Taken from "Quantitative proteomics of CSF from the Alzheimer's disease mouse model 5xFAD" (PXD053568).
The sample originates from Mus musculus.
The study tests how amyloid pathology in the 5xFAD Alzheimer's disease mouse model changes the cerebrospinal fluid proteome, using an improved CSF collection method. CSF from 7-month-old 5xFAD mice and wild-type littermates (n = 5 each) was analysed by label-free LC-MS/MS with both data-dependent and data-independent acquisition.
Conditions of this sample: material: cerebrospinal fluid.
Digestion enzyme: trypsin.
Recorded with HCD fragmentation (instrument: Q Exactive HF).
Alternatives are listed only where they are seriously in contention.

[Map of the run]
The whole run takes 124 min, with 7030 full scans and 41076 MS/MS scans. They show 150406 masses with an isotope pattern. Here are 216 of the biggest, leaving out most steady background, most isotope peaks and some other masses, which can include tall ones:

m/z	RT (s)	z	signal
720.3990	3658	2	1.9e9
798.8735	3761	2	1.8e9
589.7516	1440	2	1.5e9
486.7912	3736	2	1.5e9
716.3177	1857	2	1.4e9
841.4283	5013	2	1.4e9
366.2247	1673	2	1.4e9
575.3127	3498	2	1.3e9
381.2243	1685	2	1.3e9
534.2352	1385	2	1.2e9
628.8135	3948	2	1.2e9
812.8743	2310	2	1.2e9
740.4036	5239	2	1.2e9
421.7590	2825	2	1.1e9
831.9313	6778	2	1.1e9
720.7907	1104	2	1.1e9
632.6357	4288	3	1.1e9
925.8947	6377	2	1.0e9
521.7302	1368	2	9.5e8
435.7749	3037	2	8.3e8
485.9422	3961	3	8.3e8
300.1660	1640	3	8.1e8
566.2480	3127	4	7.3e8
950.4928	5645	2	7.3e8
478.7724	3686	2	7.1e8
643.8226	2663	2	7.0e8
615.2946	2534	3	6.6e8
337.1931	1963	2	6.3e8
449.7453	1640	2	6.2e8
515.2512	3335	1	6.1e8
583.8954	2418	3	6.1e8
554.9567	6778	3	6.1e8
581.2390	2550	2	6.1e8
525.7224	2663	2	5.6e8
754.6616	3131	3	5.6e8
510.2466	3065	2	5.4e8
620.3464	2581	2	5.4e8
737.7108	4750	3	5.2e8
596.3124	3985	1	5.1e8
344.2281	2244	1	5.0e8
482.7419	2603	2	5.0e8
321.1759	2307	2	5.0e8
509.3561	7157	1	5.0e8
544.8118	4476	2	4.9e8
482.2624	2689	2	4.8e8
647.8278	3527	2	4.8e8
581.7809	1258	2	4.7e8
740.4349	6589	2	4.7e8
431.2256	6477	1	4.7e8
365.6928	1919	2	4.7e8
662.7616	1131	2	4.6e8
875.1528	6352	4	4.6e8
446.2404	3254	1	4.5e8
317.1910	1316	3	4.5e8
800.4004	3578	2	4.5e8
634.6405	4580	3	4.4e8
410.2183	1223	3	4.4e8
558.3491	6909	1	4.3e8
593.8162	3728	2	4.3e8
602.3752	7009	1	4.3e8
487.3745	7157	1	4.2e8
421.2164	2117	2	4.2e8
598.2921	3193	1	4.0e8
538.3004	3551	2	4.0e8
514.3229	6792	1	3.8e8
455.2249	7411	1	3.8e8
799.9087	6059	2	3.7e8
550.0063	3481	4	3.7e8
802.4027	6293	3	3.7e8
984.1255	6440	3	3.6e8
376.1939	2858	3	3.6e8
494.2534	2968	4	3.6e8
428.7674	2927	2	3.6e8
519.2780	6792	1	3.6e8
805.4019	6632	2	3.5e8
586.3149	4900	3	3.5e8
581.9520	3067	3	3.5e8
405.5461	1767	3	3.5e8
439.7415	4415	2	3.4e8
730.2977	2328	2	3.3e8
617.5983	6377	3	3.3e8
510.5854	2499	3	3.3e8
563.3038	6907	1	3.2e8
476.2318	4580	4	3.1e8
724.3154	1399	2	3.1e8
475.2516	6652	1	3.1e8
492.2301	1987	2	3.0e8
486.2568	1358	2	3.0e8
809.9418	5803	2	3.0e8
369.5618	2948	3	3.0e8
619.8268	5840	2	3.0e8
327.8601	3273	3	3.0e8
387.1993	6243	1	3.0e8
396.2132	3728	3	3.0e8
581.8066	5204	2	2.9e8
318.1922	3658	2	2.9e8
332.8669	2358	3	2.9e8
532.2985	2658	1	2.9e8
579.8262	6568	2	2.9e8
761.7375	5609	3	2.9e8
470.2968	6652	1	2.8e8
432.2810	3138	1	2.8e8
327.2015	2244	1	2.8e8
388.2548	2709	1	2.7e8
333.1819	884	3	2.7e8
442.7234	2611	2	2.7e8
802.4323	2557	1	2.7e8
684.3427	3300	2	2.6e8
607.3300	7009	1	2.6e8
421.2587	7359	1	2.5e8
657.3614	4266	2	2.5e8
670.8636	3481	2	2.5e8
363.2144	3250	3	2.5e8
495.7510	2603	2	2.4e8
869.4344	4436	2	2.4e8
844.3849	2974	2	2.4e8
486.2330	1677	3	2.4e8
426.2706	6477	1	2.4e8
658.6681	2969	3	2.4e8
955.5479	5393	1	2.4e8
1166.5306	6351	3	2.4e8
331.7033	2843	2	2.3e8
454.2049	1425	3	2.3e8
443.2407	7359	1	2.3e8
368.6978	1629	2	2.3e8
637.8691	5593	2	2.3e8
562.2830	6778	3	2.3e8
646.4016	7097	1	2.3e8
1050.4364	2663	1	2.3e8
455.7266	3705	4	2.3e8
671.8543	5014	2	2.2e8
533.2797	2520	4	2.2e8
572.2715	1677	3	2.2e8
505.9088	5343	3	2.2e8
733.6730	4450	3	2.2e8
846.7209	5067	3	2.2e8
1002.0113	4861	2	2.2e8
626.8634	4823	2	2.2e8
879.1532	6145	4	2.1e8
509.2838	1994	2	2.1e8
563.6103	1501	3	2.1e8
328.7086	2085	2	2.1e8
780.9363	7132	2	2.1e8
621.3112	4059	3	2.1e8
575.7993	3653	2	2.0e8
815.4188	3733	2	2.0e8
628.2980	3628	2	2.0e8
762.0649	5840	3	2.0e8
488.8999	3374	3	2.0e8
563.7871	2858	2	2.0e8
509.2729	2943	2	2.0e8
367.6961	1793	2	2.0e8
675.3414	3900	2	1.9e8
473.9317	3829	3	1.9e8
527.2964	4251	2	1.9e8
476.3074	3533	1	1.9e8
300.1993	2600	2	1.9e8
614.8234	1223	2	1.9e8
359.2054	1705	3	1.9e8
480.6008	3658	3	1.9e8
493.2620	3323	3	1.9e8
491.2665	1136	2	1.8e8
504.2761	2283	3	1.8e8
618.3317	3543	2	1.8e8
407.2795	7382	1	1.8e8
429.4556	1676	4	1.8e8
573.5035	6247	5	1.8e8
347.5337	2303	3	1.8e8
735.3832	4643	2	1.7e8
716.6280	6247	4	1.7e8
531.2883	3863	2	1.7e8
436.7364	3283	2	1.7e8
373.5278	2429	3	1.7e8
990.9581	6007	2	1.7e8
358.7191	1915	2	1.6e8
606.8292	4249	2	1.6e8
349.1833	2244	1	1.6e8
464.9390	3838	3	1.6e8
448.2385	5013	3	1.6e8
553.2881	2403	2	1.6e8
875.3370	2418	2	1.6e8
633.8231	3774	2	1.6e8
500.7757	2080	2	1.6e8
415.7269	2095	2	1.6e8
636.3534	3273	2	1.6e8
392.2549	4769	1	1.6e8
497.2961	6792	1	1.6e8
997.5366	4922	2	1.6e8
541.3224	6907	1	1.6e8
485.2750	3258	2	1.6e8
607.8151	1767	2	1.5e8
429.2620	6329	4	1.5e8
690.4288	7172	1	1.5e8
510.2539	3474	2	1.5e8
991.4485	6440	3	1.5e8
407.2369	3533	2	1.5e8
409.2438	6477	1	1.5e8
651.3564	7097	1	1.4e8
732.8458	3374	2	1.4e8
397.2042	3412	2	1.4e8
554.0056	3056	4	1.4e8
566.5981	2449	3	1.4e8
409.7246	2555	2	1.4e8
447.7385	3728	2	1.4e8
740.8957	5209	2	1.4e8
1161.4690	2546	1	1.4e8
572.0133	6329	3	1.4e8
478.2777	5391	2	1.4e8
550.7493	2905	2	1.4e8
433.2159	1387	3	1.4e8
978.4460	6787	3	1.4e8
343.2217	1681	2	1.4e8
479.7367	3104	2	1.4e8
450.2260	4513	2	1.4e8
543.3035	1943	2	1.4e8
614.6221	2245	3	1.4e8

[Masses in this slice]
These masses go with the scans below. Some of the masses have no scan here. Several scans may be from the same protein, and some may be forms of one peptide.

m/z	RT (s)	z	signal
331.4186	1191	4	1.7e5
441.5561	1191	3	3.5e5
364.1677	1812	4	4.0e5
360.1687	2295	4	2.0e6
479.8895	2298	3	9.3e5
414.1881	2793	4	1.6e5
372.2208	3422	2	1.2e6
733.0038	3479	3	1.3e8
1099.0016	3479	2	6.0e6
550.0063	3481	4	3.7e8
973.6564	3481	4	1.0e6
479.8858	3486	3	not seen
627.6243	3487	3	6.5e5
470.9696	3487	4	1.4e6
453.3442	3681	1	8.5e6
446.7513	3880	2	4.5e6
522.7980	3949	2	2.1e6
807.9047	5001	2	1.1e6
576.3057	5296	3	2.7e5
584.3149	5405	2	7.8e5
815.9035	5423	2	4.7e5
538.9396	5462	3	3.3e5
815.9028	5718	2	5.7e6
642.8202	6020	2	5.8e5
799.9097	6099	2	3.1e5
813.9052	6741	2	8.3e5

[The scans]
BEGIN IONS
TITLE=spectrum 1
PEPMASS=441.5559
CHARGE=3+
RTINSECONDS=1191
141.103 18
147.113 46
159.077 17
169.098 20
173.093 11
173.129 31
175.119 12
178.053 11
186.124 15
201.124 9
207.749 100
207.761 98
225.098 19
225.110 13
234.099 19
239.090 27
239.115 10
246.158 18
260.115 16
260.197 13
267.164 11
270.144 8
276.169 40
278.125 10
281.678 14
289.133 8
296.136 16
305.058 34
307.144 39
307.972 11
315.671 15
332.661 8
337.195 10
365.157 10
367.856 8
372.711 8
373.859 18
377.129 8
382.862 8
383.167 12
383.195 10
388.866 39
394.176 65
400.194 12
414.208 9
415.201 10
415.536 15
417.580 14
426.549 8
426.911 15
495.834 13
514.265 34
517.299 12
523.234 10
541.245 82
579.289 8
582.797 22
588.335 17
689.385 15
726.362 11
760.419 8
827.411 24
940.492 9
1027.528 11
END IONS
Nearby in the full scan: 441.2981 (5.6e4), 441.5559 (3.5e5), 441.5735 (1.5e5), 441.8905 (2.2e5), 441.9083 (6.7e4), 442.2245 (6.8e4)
ID: GTHSLTK[Carbamidomethyl]FSC[Carbamidomethyl]K [strong, 90%]
Peak labels:
ion	m/z
y4	541.25
y3	394.18
y1	147.11
y2	307.14
y9+++	388.87
y8++	514.27
y6	827.41
y9++	582.80
b2	159.08
b3	296.14
b4	383.17
y5	726.36
y8	1027.53
b3-H2O	278.13
b7-NH3++	383.20
y4-H2O	523.23
b4-H2O	365.16
y6++	414.21
y7	940.49
b6-H2O	579.29
y2-H2O	289.13

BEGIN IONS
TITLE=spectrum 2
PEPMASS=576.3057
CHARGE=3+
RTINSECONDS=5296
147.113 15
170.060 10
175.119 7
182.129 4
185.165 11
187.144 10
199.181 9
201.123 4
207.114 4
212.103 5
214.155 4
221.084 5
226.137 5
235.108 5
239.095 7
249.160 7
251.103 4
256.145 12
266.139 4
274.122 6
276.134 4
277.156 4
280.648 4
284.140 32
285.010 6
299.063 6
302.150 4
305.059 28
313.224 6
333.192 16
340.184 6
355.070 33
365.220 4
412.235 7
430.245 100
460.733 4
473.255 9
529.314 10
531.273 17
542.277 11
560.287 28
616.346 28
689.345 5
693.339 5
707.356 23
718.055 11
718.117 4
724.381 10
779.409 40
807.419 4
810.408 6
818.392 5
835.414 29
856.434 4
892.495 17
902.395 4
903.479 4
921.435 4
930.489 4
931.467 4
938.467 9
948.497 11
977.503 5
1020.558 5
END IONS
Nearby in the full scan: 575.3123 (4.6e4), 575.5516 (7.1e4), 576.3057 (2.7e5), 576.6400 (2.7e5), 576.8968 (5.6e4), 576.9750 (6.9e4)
ID: KALC[Carbamidomethyl]SFQIYSVPWK [very strong, 99%]
Peak labels:
ion	m/z
y3	430.25
y6	779.41
internal PW	284.14
b7	835.41
b5	560.29
y5	616.35
b6	707.36
y7	892.50
y2	333.19
y1	147.11
internal PW-CO	256.15
b8	948.50
b5-H2O	542.28
y4	529.31
b4	473.26
y3-H2O	412.24
internal IY-CO	249.16
b3	313.22
internal LC[Carbamidomethyl]	274.12
b7-NH3	818.39
y8	1020.56
b6-H2O	689.35
internal SF	235.11
internal YS	251.10
y3-NH3++	207.11
b2-H2O	182.13
a7	807.42
b8-H2O	930.49
internal FQ	276.13
b5++	280.65
internal IY	277.16
b8-NH3	931.47

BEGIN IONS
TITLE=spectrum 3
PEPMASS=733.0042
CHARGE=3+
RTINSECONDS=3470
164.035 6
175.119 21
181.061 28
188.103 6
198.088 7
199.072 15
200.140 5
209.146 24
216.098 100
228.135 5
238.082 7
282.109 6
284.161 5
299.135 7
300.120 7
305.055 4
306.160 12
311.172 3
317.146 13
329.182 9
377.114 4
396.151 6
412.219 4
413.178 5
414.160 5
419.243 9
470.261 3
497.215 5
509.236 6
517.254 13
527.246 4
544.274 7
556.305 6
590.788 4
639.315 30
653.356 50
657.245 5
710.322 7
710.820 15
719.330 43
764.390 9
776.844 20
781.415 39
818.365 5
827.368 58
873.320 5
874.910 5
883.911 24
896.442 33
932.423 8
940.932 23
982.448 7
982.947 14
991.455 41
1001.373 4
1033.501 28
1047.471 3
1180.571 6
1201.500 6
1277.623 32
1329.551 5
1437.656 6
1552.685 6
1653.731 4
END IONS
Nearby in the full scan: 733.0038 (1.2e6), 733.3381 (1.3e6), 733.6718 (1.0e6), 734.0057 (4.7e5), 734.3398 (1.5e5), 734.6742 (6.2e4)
ID: SQTNLTDC[Carbamidomethyl]PFHDQPHLMR [very strong, 99%]
Peak labels:
ion	m/z
b2	216.10
y13++	827.37
y5	653.36
y11++	719.33
y16++	991.46
y6	781.42
y7	896.44
y10	1277.62
y10++	639.32
y8	1033.50
y14++	883.91
y15++	940.93
y1	175.12
y12++	776.84
y11-NH3++	710.82
b2-NH3	199.07
y16-NH3++	982.95
b3	317.15
y8++	517.25
y2	306.16
y3	419.24
y6-NH3	764.39
internal TNL	329.18
y15-NH3++	932.42
b5	544.27
y11-H2O++	710.32
y16-H2O++	982.45
b3-H2O	299.14
b3-NH3	300.12
b2-H2O	198.09
y9	1180.57
a2	188.10
y11	1437.66
y12	1552.69
y4	556.31
y13-H2O++	818.37
y14-H2O++	874.91
internal PFHD	497.22
internal NL-CO	200.14
b4-H2O	413.18
internal NL	228.14
b4-NH3	414.16
y9++	590.79
b5-NH3	527.25
internal TDC[Carbamidomethyl]	377.11
y13	1653.73
internal TNL-H2O	311.17

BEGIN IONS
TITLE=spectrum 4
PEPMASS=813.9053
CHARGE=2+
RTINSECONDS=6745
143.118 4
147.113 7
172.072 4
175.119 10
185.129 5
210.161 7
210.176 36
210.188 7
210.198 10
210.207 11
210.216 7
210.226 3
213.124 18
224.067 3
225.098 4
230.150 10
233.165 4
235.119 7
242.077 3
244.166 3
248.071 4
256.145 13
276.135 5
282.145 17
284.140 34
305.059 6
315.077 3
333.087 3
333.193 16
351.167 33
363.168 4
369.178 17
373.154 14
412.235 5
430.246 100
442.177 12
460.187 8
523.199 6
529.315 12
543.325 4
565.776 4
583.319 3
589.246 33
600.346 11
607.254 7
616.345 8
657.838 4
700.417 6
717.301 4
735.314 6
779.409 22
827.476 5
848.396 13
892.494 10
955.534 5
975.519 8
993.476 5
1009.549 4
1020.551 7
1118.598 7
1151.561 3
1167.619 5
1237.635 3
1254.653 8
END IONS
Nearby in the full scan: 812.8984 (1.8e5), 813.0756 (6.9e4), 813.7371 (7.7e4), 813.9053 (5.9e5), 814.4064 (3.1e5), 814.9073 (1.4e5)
Relative to scan 2, the neutral mass is about 100.10 Da lighter. The peaks in common include that scan's y1, y2, y3, y4, y5, y6, y7 and y8. Moved by the same mass: scan 2's b3 to 213.12 (b2 here), b4 to 373.15 (b3 here), b5 to 460.19 (b4 here), b6 to 607.25 (b5 here), b7 to 735.31 (b6 here).
ID: [Formyl]-ALC[Carbamidomethyl]SFQIYSVPWK [strong, 90%]
Peak labels:
ion	m/z
y3	430.25
internal PW	284.14
b5-H2O	589.25
y6	779.41
b2	213.12
y2	333.19
b3	373.15
internal PW-CO	256.15
b7	848.40
y4	529.32
b4-H2O	442.18
y7	892.49
y5	616.35
b4	460.19
y10	1254.65
y8	1020.55
b5	607.25
y1	147.11
internal C[Carbamidomethyl]SFQ	523.20
b6	735.31
y9	1167.62
a2	185.13
internal FQ	276.14
y3-H2O	412.24
internal C[Carbamidomethyl]S	248.07
b6-H2O	717.30
internal SFQ	363.17
y10-NH3	1237.64

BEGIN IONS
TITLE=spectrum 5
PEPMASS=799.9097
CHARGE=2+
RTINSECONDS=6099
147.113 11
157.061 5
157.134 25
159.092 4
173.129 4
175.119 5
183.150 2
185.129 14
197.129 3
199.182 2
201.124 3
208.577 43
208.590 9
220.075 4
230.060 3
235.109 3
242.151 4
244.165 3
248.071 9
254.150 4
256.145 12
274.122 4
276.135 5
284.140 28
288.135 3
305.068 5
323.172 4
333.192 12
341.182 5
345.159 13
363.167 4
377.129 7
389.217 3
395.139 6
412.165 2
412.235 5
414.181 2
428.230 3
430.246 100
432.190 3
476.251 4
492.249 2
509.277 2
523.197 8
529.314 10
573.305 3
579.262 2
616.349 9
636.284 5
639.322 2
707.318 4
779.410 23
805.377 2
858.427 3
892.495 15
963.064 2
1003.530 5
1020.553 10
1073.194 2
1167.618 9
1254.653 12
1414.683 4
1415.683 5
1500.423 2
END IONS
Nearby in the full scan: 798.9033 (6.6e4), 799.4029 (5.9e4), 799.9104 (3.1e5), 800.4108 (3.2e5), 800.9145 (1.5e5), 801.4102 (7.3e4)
Compared with scan 4, the neutral mass is about 27.99 Da lighter. Recurring here: scan 4's y3, y4, y5, y6, y7, y8, y9 and y10. Shifted by that mass: that scan's b2 to 185.13, b3 to 345.16, b4 to 432.19, b5 to 579.26, b6 to 707.32.
ID: ALC[Carbamidomethyl]SFQIYSVPWK [very strong, 99%]
Peak labels:
ion	m/z
y3	430.25
internal PW	284.14
a2	157.13
y6	779.41
y7	892.50
b2	185.13
b3	345.16
y2	333.19
internal PW-CO	256.15
y10	1254.65
y1	147.11
y8	1020.55
y4	529.31
internal C[Carbamidomethyl]S	248.07
y5	616.35
y9	1167.62
internal C[Carbamidomethyl]SFQ	523.20
internal C[Carbamidomethyl]SF-H2O	377.13
internal C[Carbamidomethyl]SF	395.14
internal FQ	276.14
y8-NH3	1003.53
y11 13C	1415.68
y3-H2O	412.24
internal SFQ	363.17
b6	707.32
internal C[Carbamidomethyl]S-CO	220.08
y11	1414.68
internal SFQI	476.25
internal QI	242.15
internal LC[Carbamidomethyl]	274.12
imm. W	159.09
internal SF	235.11
internal VP	197.13
b4	432.19
internal FQI	389.22
internal C[Carbamidomethyl]S-H2O	230.06
b5	579.26
internal QIYS	492.25
b4-H2O	414.18

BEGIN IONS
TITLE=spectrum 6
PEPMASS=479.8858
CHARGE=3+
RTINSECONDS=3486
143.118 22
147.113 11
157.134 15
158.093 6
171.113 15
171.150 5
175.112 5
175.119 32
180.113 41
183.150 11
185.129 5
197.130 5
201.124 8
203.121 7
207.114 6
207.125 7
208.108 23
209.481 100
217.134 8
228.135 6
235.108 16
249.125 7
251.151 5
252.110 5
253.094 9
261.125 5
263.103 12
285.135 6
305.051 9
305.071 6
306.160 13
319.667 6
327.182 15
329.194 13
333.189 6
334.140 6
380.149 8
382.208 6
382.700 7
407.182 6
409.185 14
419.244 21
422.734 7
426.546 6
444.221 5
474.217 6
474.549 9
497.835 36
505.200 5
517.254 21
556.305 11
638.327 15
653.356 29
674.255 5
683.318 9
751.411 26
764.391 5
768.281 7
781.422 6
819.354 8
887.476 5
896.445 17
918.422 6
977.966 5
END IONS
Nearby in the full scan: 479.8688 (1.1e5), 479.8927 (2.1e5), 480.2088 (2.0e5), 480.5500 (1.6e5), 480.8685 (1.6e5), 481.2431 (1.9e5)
Compared with scan 3, this peptide measures about 759.36 Da lighter. The peaks in common include scan 3's y1, y2, y3, y4, y5, y6, y7 and y8++.
ID: C[Carbamidomethyl]PFHDQPHLMR [strong, 90%]
Peak labels:
ion	m/z
y1	175.12
y5	653.36
y3	419.24
y8++	517.25
y7	896.45
y5++	327.18
y2	306.16
y4	556.31
precursor-NH3+++ 13C	474.55
y6-NH3++	382.70
b6-NH3	768.28
precursor-NH3+++	474.22
y10+++	426.55
y1-NH3	158.09
y6	781.42
y6-NH3	764.39

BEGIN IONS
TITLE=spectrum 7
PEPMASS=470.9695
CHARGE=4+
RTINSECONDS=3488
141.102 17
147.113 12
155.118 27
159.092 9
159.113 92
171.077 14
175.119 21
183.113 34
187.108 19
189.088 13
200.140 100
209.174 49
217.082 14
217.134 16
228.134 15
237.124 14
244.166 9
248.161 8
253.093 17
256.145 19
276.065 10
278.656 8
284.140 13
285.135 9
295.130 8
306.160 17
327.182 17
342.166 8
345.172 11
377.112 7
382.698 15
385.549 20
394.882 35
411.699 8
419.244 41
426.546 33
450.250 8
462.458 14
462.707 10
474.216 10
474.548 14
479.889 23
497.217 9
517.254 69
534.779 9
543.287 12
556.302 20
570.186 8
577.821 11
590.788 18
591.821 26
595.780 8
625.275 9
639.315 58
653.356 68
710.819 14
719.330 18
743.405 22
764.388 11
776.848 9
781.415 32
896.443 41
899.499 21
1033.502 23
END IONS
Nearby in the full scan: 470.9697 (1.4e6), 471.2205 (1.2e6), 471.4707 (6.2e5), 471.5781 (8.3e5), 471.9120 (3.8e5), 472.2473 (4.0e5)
Relative to scan 3, this peptide measures about 316.14 Da lighter. Recurring here: scan 3's y6, y7, y8, y8++, y9++, y10++, y11++ and y12++. Shifted by that mass: that scan's b5 to 228.13 (b2 here).
ID: NLTDC[Carbamidomethyl]PFHDQPHLMR [very strong, 99%]
Peak labels:
ion	m/z
a2	200.14
y8++	517.25
y5	653.36
y10++	639.32
y3	419.24
y7	896.44
y10+++	426.55
y6	781.42
y8	1033.50
y11+++	479.89
y1	175.12
y4	556.30
y11++	719.33
y9++	590.79
y5++	327.18
internal HD	253.09
y2	306.16
b2	228.13
y6-NH3++	382.70
internal TD	217.08
y11-NH3++	710.82
internal TD-CO	189.09
y6-NH3	764.39
y8+++	345.17
internal DC[Carbamidomethyl]	276.07
y12++	776.85
internal PFHDQ	625.28
internal PFHD	497.22
internal FH	285.14
y4++	278.66
internal TDC[Carbamidomethyl]	377.11

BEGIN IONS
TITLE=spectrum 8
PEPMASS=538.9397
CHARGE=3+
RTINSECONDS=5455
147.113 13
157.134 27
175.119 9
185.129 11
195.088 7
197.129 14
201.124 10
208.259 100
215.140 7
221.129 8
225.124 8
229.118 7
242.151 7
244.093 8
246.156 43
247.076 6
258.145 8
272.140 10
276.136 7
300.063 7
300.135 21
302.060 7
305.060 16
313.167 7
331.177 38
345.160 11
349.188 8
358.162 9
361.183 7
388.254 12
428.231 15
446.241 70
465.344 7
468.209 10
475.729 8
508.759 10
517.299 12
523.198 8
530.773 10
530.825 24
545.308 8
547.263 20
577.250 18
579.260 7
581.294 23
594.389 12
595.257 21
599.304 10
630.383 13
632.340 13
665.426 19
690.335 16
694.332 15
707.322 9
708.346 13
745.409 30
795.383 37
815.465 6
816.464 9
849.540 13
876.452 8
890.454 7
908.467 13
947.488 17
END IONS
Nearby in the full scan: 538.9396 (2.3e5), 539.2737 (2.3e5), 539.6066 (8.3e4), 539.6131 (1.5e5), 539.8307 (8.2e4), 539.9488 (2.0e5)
Against scan 5, the neutral mass is about 15.99 Da heavier. Recurring here: scan 5's b2, b3, b5, b6 and y1. Shifted by that mass: scan 5's y2 to 349.19, y3 to 446.24, y4 to 545.31, y5 to 632.34.
ID: ALC[Carbamidomethyl]SFQIYSVPW[Oxidation]K [moderate, 75%]
Peak labels:
ion	m/z
y3	446.24
y2-H2O	331.18
a2	157.13
y3-H2O	428.23
y1	147.11
y5	632.34
b3	345.16
b2	185.13
b6	707.32
y2	349.19
y4	545.31
b5	579.26

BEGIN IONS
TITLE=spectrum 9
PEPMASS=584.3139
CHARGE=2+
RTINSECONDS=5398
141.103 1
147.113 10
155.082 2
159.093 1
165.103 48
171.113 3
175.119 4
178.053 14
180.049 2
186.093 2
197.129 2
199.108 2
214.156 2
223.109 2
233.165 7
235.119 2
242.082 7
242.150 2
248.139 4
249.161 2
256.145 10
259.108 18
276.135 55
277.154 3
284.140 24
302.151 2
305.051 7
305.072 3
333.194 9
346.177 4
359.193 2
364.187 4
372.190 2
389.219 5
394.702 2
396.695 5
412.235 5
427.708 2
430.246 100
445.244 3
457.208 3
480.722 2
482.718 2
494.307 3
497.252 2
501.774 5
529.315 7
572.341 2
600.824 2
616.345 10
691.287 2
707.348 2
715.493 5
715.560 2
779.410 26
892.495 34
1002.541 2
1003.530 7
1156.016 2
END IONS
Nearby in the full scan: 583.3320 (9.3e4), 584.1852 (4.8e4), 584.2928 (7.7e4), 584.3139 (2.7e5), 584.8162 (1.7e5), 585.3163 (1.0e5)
Relative to scan 5, this peptide measures about 431.19 Da lighter. Shared peaks include scan 5's y1, y2, y3, y4, y5, y6 and y7. Moved by the same mass: scan 5's b6 to 276.14 (b2 here).
ID: FQIYSVPWK [very strong, 99%]
Peak labels:
ion	m/z
y3	430.25
b2	276.14
y7	892.50
y6	779.41
internal PW	284.14
b2-NH3	259.11
y5	616.35
y1	147.11
internal PW-CO	256.15
y2	333.19
y4	529.32
y8-NH3	1003.53
y3-H2O	412.24
y8-H2O++	501.77
b3	389.22
internal IYS-H2O	346.18
internal IYS	364.19
a2	248.14
internal IY	277.15
internal QI	242.15
internal QI-CO	214.16
internal VP	197.13
b3-NH3	372.19
y8-H2O	1002.54
internal IY-CO	249.16
imm. W	159.09

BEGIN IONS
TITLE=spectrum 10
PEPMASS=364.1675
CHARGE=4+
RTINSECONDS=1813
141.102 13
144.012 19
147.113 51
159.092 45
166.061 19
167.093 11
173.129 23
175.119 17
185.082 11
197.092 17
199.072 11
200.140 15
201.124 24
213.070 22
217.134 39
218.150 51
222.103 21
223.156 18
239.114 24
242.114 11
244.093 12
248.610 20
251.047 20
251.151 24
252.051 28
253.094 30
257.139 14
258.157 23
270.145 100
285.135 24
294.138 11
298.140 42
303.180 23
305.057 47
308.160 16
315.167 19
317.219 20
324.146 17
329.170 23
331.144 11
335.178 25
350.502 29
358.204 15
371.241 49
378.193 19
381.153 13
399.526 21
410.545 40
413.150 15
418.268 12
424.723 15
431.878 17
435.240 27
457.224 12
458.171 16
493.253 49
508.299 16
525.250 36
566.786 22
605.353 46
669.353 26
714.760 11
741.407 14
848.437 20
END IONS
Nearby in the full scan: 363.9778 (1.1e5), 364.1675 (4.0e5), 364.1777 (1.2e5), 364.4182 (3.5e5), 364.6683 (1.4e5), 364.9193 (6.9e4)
Relative to scan 6, the neutral mass is about 16.01 Da heavier. Recurring here: scan 6's y1. Moved by the same mass, divided by the ion's charge: that scan's y3 to 435.24, y5 to 669.35, y5++ to 335.18, y8++ to 525.25, y10+++ to 431.88.
ID: C[Carbamidomethyl]PFHDQPHLM[Oxidation]R [weak, 60%]
Peak labels:
ion	m/z
y8-CH4SO++	493.25
y3-CH4SO	371.24
y5-CH4SO	605.35
y8++	525.25
y8+++	350.50
y3	435.24
y5	669.35
y5++	335.18
y2-CH4SO	258.16
y5-CH4SO++	303.18
y9+++	399.53
y7-CH4SO	848.44
y1	175.12
y10+++	431.88
y4-CH4SO	508.30

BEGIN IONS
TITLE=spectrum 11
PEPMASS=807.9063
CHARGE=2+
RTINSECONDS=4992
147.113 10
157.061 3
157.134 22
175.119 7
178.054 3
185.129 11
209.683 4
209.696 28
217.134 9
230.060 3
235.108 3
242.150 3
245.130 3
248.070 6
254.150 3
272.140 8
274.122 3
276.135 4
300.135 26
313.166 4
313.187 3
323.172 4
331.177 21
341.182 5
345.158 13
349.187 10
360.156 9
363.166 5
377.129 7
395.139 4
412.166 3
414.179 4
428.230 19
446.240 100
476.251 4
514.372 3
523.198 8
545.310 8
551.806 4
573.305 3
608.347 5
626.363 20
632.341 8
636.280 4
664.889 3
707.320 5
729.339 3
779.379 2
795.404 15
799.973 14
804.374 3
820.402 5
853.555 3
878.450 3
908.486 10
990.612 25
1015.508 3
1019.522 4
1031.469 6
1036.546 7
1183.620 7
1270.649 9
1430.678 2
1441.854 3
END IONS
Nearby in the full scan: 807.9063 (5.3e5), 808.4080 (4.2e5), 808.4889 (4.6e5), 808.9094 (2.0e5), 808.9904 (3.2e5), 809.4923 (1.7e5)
Against scan 5, this peptide measures about 15.99 Da heavier. Shared peaks include scan 5's b2, b3, b6 and y1. Moved by the same mass: scan 5's y2 to 349.19, y3 to 446.24, y4 to 545.31, y5 to 632.34, y6 to 795.40.
ID: ALC[Carbamidomethyl]SFQIYSVPW[Oxidation]K [moderate, 75%]
Peak labels:
ion	m/z
y3	446.24
internal PW[Oxidation]	300.14
a2	157.13
y2-H2O	331.18
y3-H2O	428.23
y6	795.40
b3	345.16
b2	185.13
y7	908.49
y2	349.19
y1	147.11
y10	1270.65
y4	545.31
y5	632.34
internal C[Carbamidomethyl]SFQ	523.20
internal PW[Oxidation]-CO	272.14
y8	1036.55
y9	1183.62
internal C[Carbamidomethyl]SF-H2O	377.13
internal C[Carbamidomethyl]S	248.07
b7	820.40
b6	707.32
internal SFQ	363.17
internal C[Carbamidomethyl]SF	395.14
internal FQ	276.14
internal SFQI	476.25
b4-H2O	414.18
y8-NH3	1019.52
internal LC[Carbamidomethyl]	274.12
internal C[Carbamidomethyl]S-H2O	230.06
internal SF	235.11
internal QI	242.15
y11	1430.68

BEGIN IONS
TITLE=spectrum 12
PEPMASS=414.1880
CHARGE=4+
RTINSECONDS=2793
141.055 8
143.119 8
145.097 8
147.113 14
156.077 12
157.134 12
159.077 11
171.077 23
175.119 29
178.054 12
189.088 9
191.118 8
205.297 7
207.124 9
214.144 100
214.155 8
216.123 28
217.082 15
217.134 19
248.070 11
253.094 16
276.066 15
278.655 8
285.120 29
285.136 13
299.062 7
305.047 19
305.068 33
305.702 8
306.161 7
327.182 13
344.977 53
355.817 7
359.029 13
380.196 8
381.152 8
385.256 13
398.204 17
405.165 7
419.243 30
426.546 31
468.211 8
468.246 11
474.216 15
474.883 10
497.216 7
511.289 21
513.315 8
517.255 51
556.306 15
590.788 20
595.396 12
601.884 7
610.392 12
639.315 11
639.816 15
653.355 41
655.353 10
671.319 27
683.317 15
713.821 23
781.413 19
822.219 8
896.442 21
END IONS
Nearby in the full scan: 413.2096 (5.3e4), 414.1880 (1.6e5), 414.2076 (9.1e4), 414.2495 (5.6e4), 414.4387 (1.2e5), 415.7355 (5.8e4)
Relative to scan 6, this peptide measures about 216.09 Da heavier. Recurring here: scan 6's y3, y4, y5, y5++, y6, y7, y8++ and y10+++.
ID: TDC[Carbamidomethyl]PFHDQPHLMR [very strong, 99%]
Peak labels:
ion	m/z
y8++	517.26
y5	653.36
y10+++	426.55
y3	419.24
y1	175.12
y7	896.44
y9++	590.79
y6	781.41
b2	217.08
y4	556.31
y10++ 13C	639.82
y5++	327.18
y10++	639.32
a2	189.09
internal HDQ	381.15
y4++	278.66
y2	306.16
internal PFHD	497.22

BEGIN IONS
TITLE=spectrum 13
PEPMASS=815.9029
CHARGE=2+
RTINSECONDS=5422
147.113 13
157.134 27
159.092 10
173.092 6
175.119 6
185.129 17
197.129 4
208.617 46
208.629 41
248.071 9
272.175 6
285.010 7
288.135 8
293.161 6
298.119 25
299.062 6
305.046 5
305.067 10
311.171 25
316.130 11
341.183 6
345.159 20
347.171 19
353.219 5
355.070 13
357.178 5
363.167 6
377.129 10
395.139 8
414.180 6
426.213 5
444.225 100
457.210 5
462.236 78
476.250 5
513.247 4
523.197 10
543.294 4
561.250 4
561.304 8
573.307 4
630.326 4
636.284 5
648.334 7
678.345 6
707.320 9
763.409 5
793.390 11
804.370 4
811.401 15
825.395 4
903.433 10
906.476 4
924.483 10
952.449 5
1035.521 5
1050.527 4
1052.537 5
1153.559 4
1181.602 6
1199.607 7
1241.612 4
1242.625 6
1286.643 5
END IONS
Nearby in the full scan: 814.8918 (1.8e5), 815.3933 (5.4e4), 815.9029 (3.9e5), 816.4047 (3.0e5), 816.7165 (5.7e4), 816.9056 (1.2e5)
Against scan 5, the neutral mass is about 31.99 Da heavier. Recurring here: that scan's b2, b3, b6 and y1. Moved by the same mass: scan 5's y3 to 462.24, y4 to 561.30, y5 to 648.33, y6 to 811.40, y7 to 924.48.
ID: ALC[Carbamidomethyl]SFQIYSVPW[Dioxidation]K [strong, 90%]
Peak labels:
ion	m/z
y3-H2O	444.23
y3	462.24
a2	157.13
b3	345.16
y2-H2O	347.17
b2	185.13
y6	811.40
y1	147.11
y6-H2O	793.39
internal C[Carbamidomethyl]SFQ	523.20
internal C[Carbamidomethyl]SF-H2O	377.13
imm. W	159.09
y7	924.48
b6	707.32
internal C[Carbamidomethyl]SF	395.14
y4	561.30
y5	648.33
y9	1199.61
b4-H2O	414.18
internal SFQ	363.17
y9-H2O	1181.60
y8	1052.54
y10	1286.64
y8-NH3	1035.52
internal SFQI	476.25
y5-H2O	630.33
y7-H2O	906.48
y4-H2O	543.29
b5-H2O	561.25

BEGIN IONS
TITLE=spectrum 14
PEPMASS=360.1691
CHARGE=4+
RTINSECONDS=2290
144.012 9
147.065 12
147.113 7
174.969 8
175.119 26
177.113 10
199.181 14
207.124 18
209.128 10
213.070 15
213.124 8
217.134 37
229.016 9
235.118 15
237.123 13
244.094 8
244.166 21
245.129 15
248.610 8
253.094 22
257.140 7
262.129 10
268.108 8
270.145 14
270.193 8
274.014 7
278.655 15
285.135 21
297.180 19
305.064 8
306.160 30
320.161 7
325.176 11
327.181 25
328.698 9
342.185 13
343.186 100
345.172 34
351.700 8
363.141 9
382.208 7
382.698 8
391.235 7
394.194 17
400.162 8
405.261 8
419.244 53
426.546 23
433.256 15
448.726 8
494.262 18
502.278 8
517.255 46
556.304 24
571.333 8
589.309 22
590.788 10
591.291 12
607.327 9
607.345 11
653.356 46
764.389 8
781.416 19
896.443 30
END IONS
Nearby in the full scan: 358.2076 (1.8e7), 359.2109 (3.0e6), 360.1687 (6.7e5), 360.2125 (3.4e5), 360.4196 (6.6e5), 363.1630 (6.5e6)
Same neutral mass as scan 6, in a different charge state, but 20 min earlier. Shared peaks include scan 6's y3, y4, y5, y5++, y6, y7, y8++ and y10+++.
ID: C[Carbamidomethyl]PFHDQPHLMR [very strong, 99%]
Peak labels:
ion	m/z
y3	419.24
y8++	517.26
y5	653.36
internal PF-CO	217.13
y8+++	345.17
y2	306.16
y7	896.44
y1	175.12
y5++	327.18
y4	556.30
y10+++	426.55
internal HD	253.09
internal FH	285.14
y6	781.42
internal PH-CO	207.12
y9+++	394.19
y4++	278.66
internal PF	245.13
internal PH	235.12
y4-NH3++	270.15
y9++ 13C	591.29
y9++	590.79
y7++	448.73
y6-NH3++	382.70
internal FHD	400.16
internal DQ	244.09
y6-NH3	764.39
y10++++	320.16
internal FH-CO	257.14

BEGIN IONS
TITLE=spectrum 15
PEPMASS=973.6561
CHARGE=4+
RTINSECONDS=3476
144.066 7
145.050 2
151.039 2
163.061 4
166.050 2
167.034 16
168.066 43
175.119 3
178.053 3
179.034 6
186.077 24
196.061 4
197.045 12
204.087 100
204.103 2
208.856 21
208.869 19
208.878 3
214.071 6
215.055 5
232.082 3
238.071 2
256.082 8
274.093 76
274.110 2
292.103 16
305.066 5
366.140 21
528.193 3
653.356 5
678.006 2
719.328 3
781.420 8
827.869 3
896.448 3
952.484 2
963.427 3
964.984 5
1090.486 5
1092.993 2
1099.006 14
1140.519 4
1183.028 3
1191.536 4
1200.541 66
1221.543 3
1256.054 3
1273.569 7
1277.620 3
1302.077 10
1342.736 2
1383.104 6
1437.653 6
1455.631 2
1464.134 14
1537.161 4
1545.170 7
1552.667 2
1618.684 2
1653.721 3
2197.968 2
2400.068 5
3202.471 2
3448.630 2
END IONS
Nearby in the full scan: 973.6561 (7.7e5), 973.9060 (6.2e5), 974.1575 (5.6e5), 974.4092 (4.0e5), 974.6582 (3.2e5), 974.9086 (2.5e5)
ID: SQTN[Glycan:HexNAc3Hex4Fuc1NeuAc1]LTDC[Carbamidomethyl]PFHDQPHLMR [strong, 90%]
Peak labels:
ion	m/z
HexNAc	204.09
NeuAc-H2O	274.09
Y1++	1200.54
HexNAc-2H2O	168.07
HexNAc-H2O	186.08
HexHexNAc	366.14
NeuAc	292.10
Y0++	1099.01
Y4++	1464.13
Y2++	1302.08
y6	781.42
Y5++	1545.17
Y1+Fuc++	1273.57
HexNAc fragment	144.07
y11	1437.65
Y3++	1383.10
y5	653.36
Y1	2400.07
y7	896.45
y1	175.12
y10	1277.62
Hex2HexNAc	528.19
y11++	719.33
y13	1653.72
y12	1552.67

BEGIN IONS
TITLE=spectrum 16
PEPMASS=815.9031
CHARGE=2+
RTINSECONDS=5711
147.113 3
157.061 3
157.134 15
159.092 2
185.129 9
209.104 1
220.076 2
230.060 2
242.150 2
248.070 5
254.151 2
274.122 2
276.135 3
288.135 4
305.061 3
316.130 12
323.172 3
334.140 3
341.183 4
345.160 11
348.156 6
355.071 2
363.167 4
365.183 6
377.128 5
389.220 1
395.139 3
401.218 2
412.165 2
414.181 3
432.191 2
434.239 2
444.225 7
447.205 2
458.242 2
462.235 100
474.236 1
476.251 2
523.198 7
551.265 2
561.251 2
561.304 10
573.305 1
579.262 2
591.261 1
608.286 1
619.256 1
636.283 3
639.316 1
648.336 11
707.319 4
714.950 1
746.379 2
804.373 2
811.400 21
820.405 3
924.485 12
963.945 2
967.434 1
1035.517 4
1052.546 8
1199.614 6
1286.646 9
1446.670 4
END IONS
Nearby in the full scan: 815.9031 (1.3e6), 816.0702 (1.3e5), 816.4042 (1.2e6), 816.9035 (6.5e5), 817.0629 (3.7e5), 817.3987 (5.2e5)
Same precursor as scan 13, but 5 min later. Recurring here: that scan's y3, y4, y5, y6, y7, y8, y9 and y10.
ID: ALC[Carbamidomethyl]SFQIYSVPW[Dioxidation]K [strong, 90%]
Peak labels:
ion	m/z
y3	462.24
y6	811.40
a2	157.13
y7	924.49
internal PW[Dioxidation]	316.13
b3	345.16
y5	648.34
y4	561.30
y10	1286.65
b2	185.13
y8	1052.55
internal C[Carbamidomethyl]SFQ	523.20
y3-H2O	444.23
y9	1199.61
y2	365.18
y2-NH3	348.16
internal C[Carbamidomethyl]SF-H2O	377.13
internal C[Carbamidomethyl]S	248.07
b6	707.32
y8-NH3	1035.52
internal SFQ	363.17
y11	1446.67
internal PW[Dioxidation]-CO	288.14
internal FQ	276.14
internal C[Carbamidomethyl]SF	395.14
y1	147.11
b7	820.41
b4-H2O	414.18
internal C[Carbamidomethyl]S-CO	220.08
internal SFQI	476.25
b5-H2O	561.25
b5	579.26
imm. W	159.09
internal C[Carbamidomethyl]S-H2O	230.06
internal QI	242.15
internal LC[Carbamidomethyl]	274.12
b4	432.19
a5	551.27
internal FQI	389.22

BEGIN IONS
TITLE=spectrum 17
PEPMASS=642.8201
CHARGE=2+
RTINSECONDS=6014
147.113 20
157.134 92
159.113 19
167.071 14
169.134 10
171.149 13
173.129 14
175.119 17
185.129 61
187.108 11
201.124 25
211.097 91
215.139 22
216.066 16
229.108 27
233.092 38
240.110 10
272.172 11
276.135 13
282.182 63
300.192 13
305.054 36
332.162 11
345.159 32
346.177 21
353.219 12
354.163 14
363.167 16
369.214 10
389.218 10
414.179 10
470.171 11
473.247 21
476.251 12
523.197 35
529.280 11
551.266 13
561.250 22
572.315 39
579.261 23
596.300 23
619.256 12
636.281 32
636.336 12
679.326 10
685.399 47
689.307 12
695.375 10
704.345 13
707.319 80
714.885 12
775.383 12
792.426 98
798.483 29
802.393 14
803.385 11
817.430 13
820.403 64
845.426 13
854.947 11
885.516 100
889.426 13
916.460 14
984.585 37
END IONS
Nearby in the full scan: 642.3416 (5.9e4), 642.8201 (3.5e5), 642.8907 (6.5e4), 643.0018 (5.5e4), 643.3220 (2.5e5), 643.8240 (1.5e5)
Relative to scan 5, this peptide measures about 314.18 Da lighter. Recurring here: that scan's b2, b3, b5 and b6. Shifted by that mass: that scan's y4 to 215.14 (y2 here).
ID: ALC[Carbamidomethyl]SFQIYSVP [very strong, 99%]
Peak labels:
ion	m/z
a2	157.13
b6	707.32
b7	820.40
b2	185.13
internal C[Carbamidomethyl]SFQ	523.20
b3	345.16
b5	579.26
y2	215.14
b5-H2O	561.25
internal SFQ	363.17
b7-H2O	802.39
a5	551.27
b6-H2O	689.31
internal SFQI	476.25
a6	679.33
internal FQI	389.22
b4-H2O	414.18

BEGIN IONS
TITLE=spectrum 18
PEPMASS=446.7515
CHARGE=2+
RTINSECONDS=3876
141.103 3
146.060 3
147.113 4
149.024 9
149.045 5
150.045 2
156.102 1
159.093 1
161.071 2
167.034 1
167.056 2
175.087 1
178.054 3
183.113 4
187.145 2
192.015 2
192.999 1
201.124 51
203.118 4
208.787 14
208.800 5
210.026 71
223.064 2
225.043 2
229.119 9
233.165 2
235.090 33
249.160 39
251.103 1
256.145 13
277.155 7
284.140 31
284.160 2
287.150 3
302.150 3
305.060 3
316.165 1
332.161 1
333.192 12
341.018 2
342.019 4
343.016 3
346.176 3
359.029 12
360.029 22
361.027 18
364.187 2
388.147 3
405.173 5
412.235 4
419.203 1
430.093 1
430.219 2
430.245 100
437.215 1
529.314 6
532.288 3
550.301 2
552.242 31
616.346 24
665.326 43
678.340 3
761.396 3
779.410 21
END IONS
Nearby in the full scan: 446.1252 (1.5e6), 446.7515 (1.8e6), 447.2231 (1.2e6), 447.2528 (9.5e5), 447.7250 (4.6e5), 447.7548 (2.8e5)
Relative to scan 9, the neutral mass is about 275.12 Da lighter. Recurring here: that scan's y1, y2, y3, y4, y5 and y6.
ID: IYSVPWK [very strong, 99%]
Peak labels:
ion	m/z
y3	430.25
a2	249.16
y5	616.35
y6	779.41
y2	333.19
b2	277.16
y4	529.31
y3-H2O	412.24
y1	147.11
y6-H2O	761.40
b3-H2O	346.18
b3	364.19
internal SVP	284.16
imm. W	159.09
y2-NH3	316.17

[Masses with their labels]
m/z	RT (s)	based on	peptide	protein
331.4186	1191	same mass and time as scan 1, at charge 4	GTHSLTK[Carbamidomethyl]FSC[Carbamidomethyl]K	Cst3
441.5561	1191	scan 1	GTHSLTK[Carbamidomethyl]FSC[Carbamidomethyl]K	Cst3
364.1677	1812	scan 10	C[Carbamidomethyl]PFHDQPHLM[Oxidation]R (uncertain)	Cst3, if the peptide is right
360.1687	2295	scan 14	C[Carbamidomethyl]PFHDQPHLMR	Cst3
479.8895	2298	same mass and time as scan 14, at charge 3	C[Carbamidomethyl]PFHDQPHLMR	Cst3
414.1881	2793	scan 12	TDC[Carbamidomethyl]PFHDQPHLMR	Cst3
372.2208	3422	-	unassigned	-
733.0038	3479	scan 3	SQTNLTDC[Carbamidomethyl]PFHDQPHLMR	Cst3
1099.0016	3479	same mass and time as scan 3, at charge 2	SQTNLTDC[Carbamidomethyl]PFHDQPHLMR	Cst3
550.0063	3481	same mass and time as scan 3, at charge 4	SQTNLTDC[Carbamidomethyl]PFHDQPHLMR	Cst3
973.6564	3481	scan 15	SQTN[Glycan:HexNAc3Hex4Fuc1NeuAc1]LTDC[Carbamidomethyl]PFHDQPHLMR	Cst3
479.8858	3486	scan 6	C[Carbamidomethyl]PFHDQPHLMR	Cst3
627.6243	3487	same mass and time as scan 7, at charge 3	NLTDC[Carbamidomethyl]PFHDQPHLMR	Cst3
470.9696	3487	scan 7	NLTDC[Carbamidomethyl]PFHDQPHLMR	Cst3
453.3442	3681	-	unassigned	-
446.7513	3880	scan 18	IYSVPWK	Cst3
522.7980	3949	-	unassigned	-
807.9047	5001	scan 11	ALC[Carbamidomethyl]SFQIYSVPW[Oxidation]K (uncertain)	Cst3, if the peptide is right
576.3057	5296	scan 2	KALC[Carbamidomethyl]SFQIYSVPWK	Cst3
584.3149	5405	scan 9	FQIYSVPWK	Cst3
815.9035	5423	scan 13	ALC[Carbamidomethyl]SFQIYSVPW[Dioxidation]K	Cst3
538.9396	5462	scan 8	ALC[Carbamidomethyl]SFQIYSVPW[Oxidation]K (uncertain)	Cst3, if the peptide is right
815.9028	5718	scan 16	ALC[Carbamidomethyl]SFQIYSVPW[Dioxidation]K	Cst3
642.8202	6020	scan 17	ALC[Carbamidomethyl]SFQIYSVP	Cst3
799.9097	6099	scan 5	ALC[Carbamidomethyl]SFQIYSVPWK	Cst3
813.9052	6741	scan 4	[Formyl]-ALC[Carbamidomethyl]SFQIYSVPWK	Cst3

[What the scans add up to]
- Scans 1, 2, 3, 4, 5, 6, 7, 9, 12, 13, 14, 15, 16, 17 and 18: 10 peptides of Cystatin-C (Cst3, P21460). These scans cover residues 96-138 of its 140 residues. Scans 8, 10 and 11 may belong here too.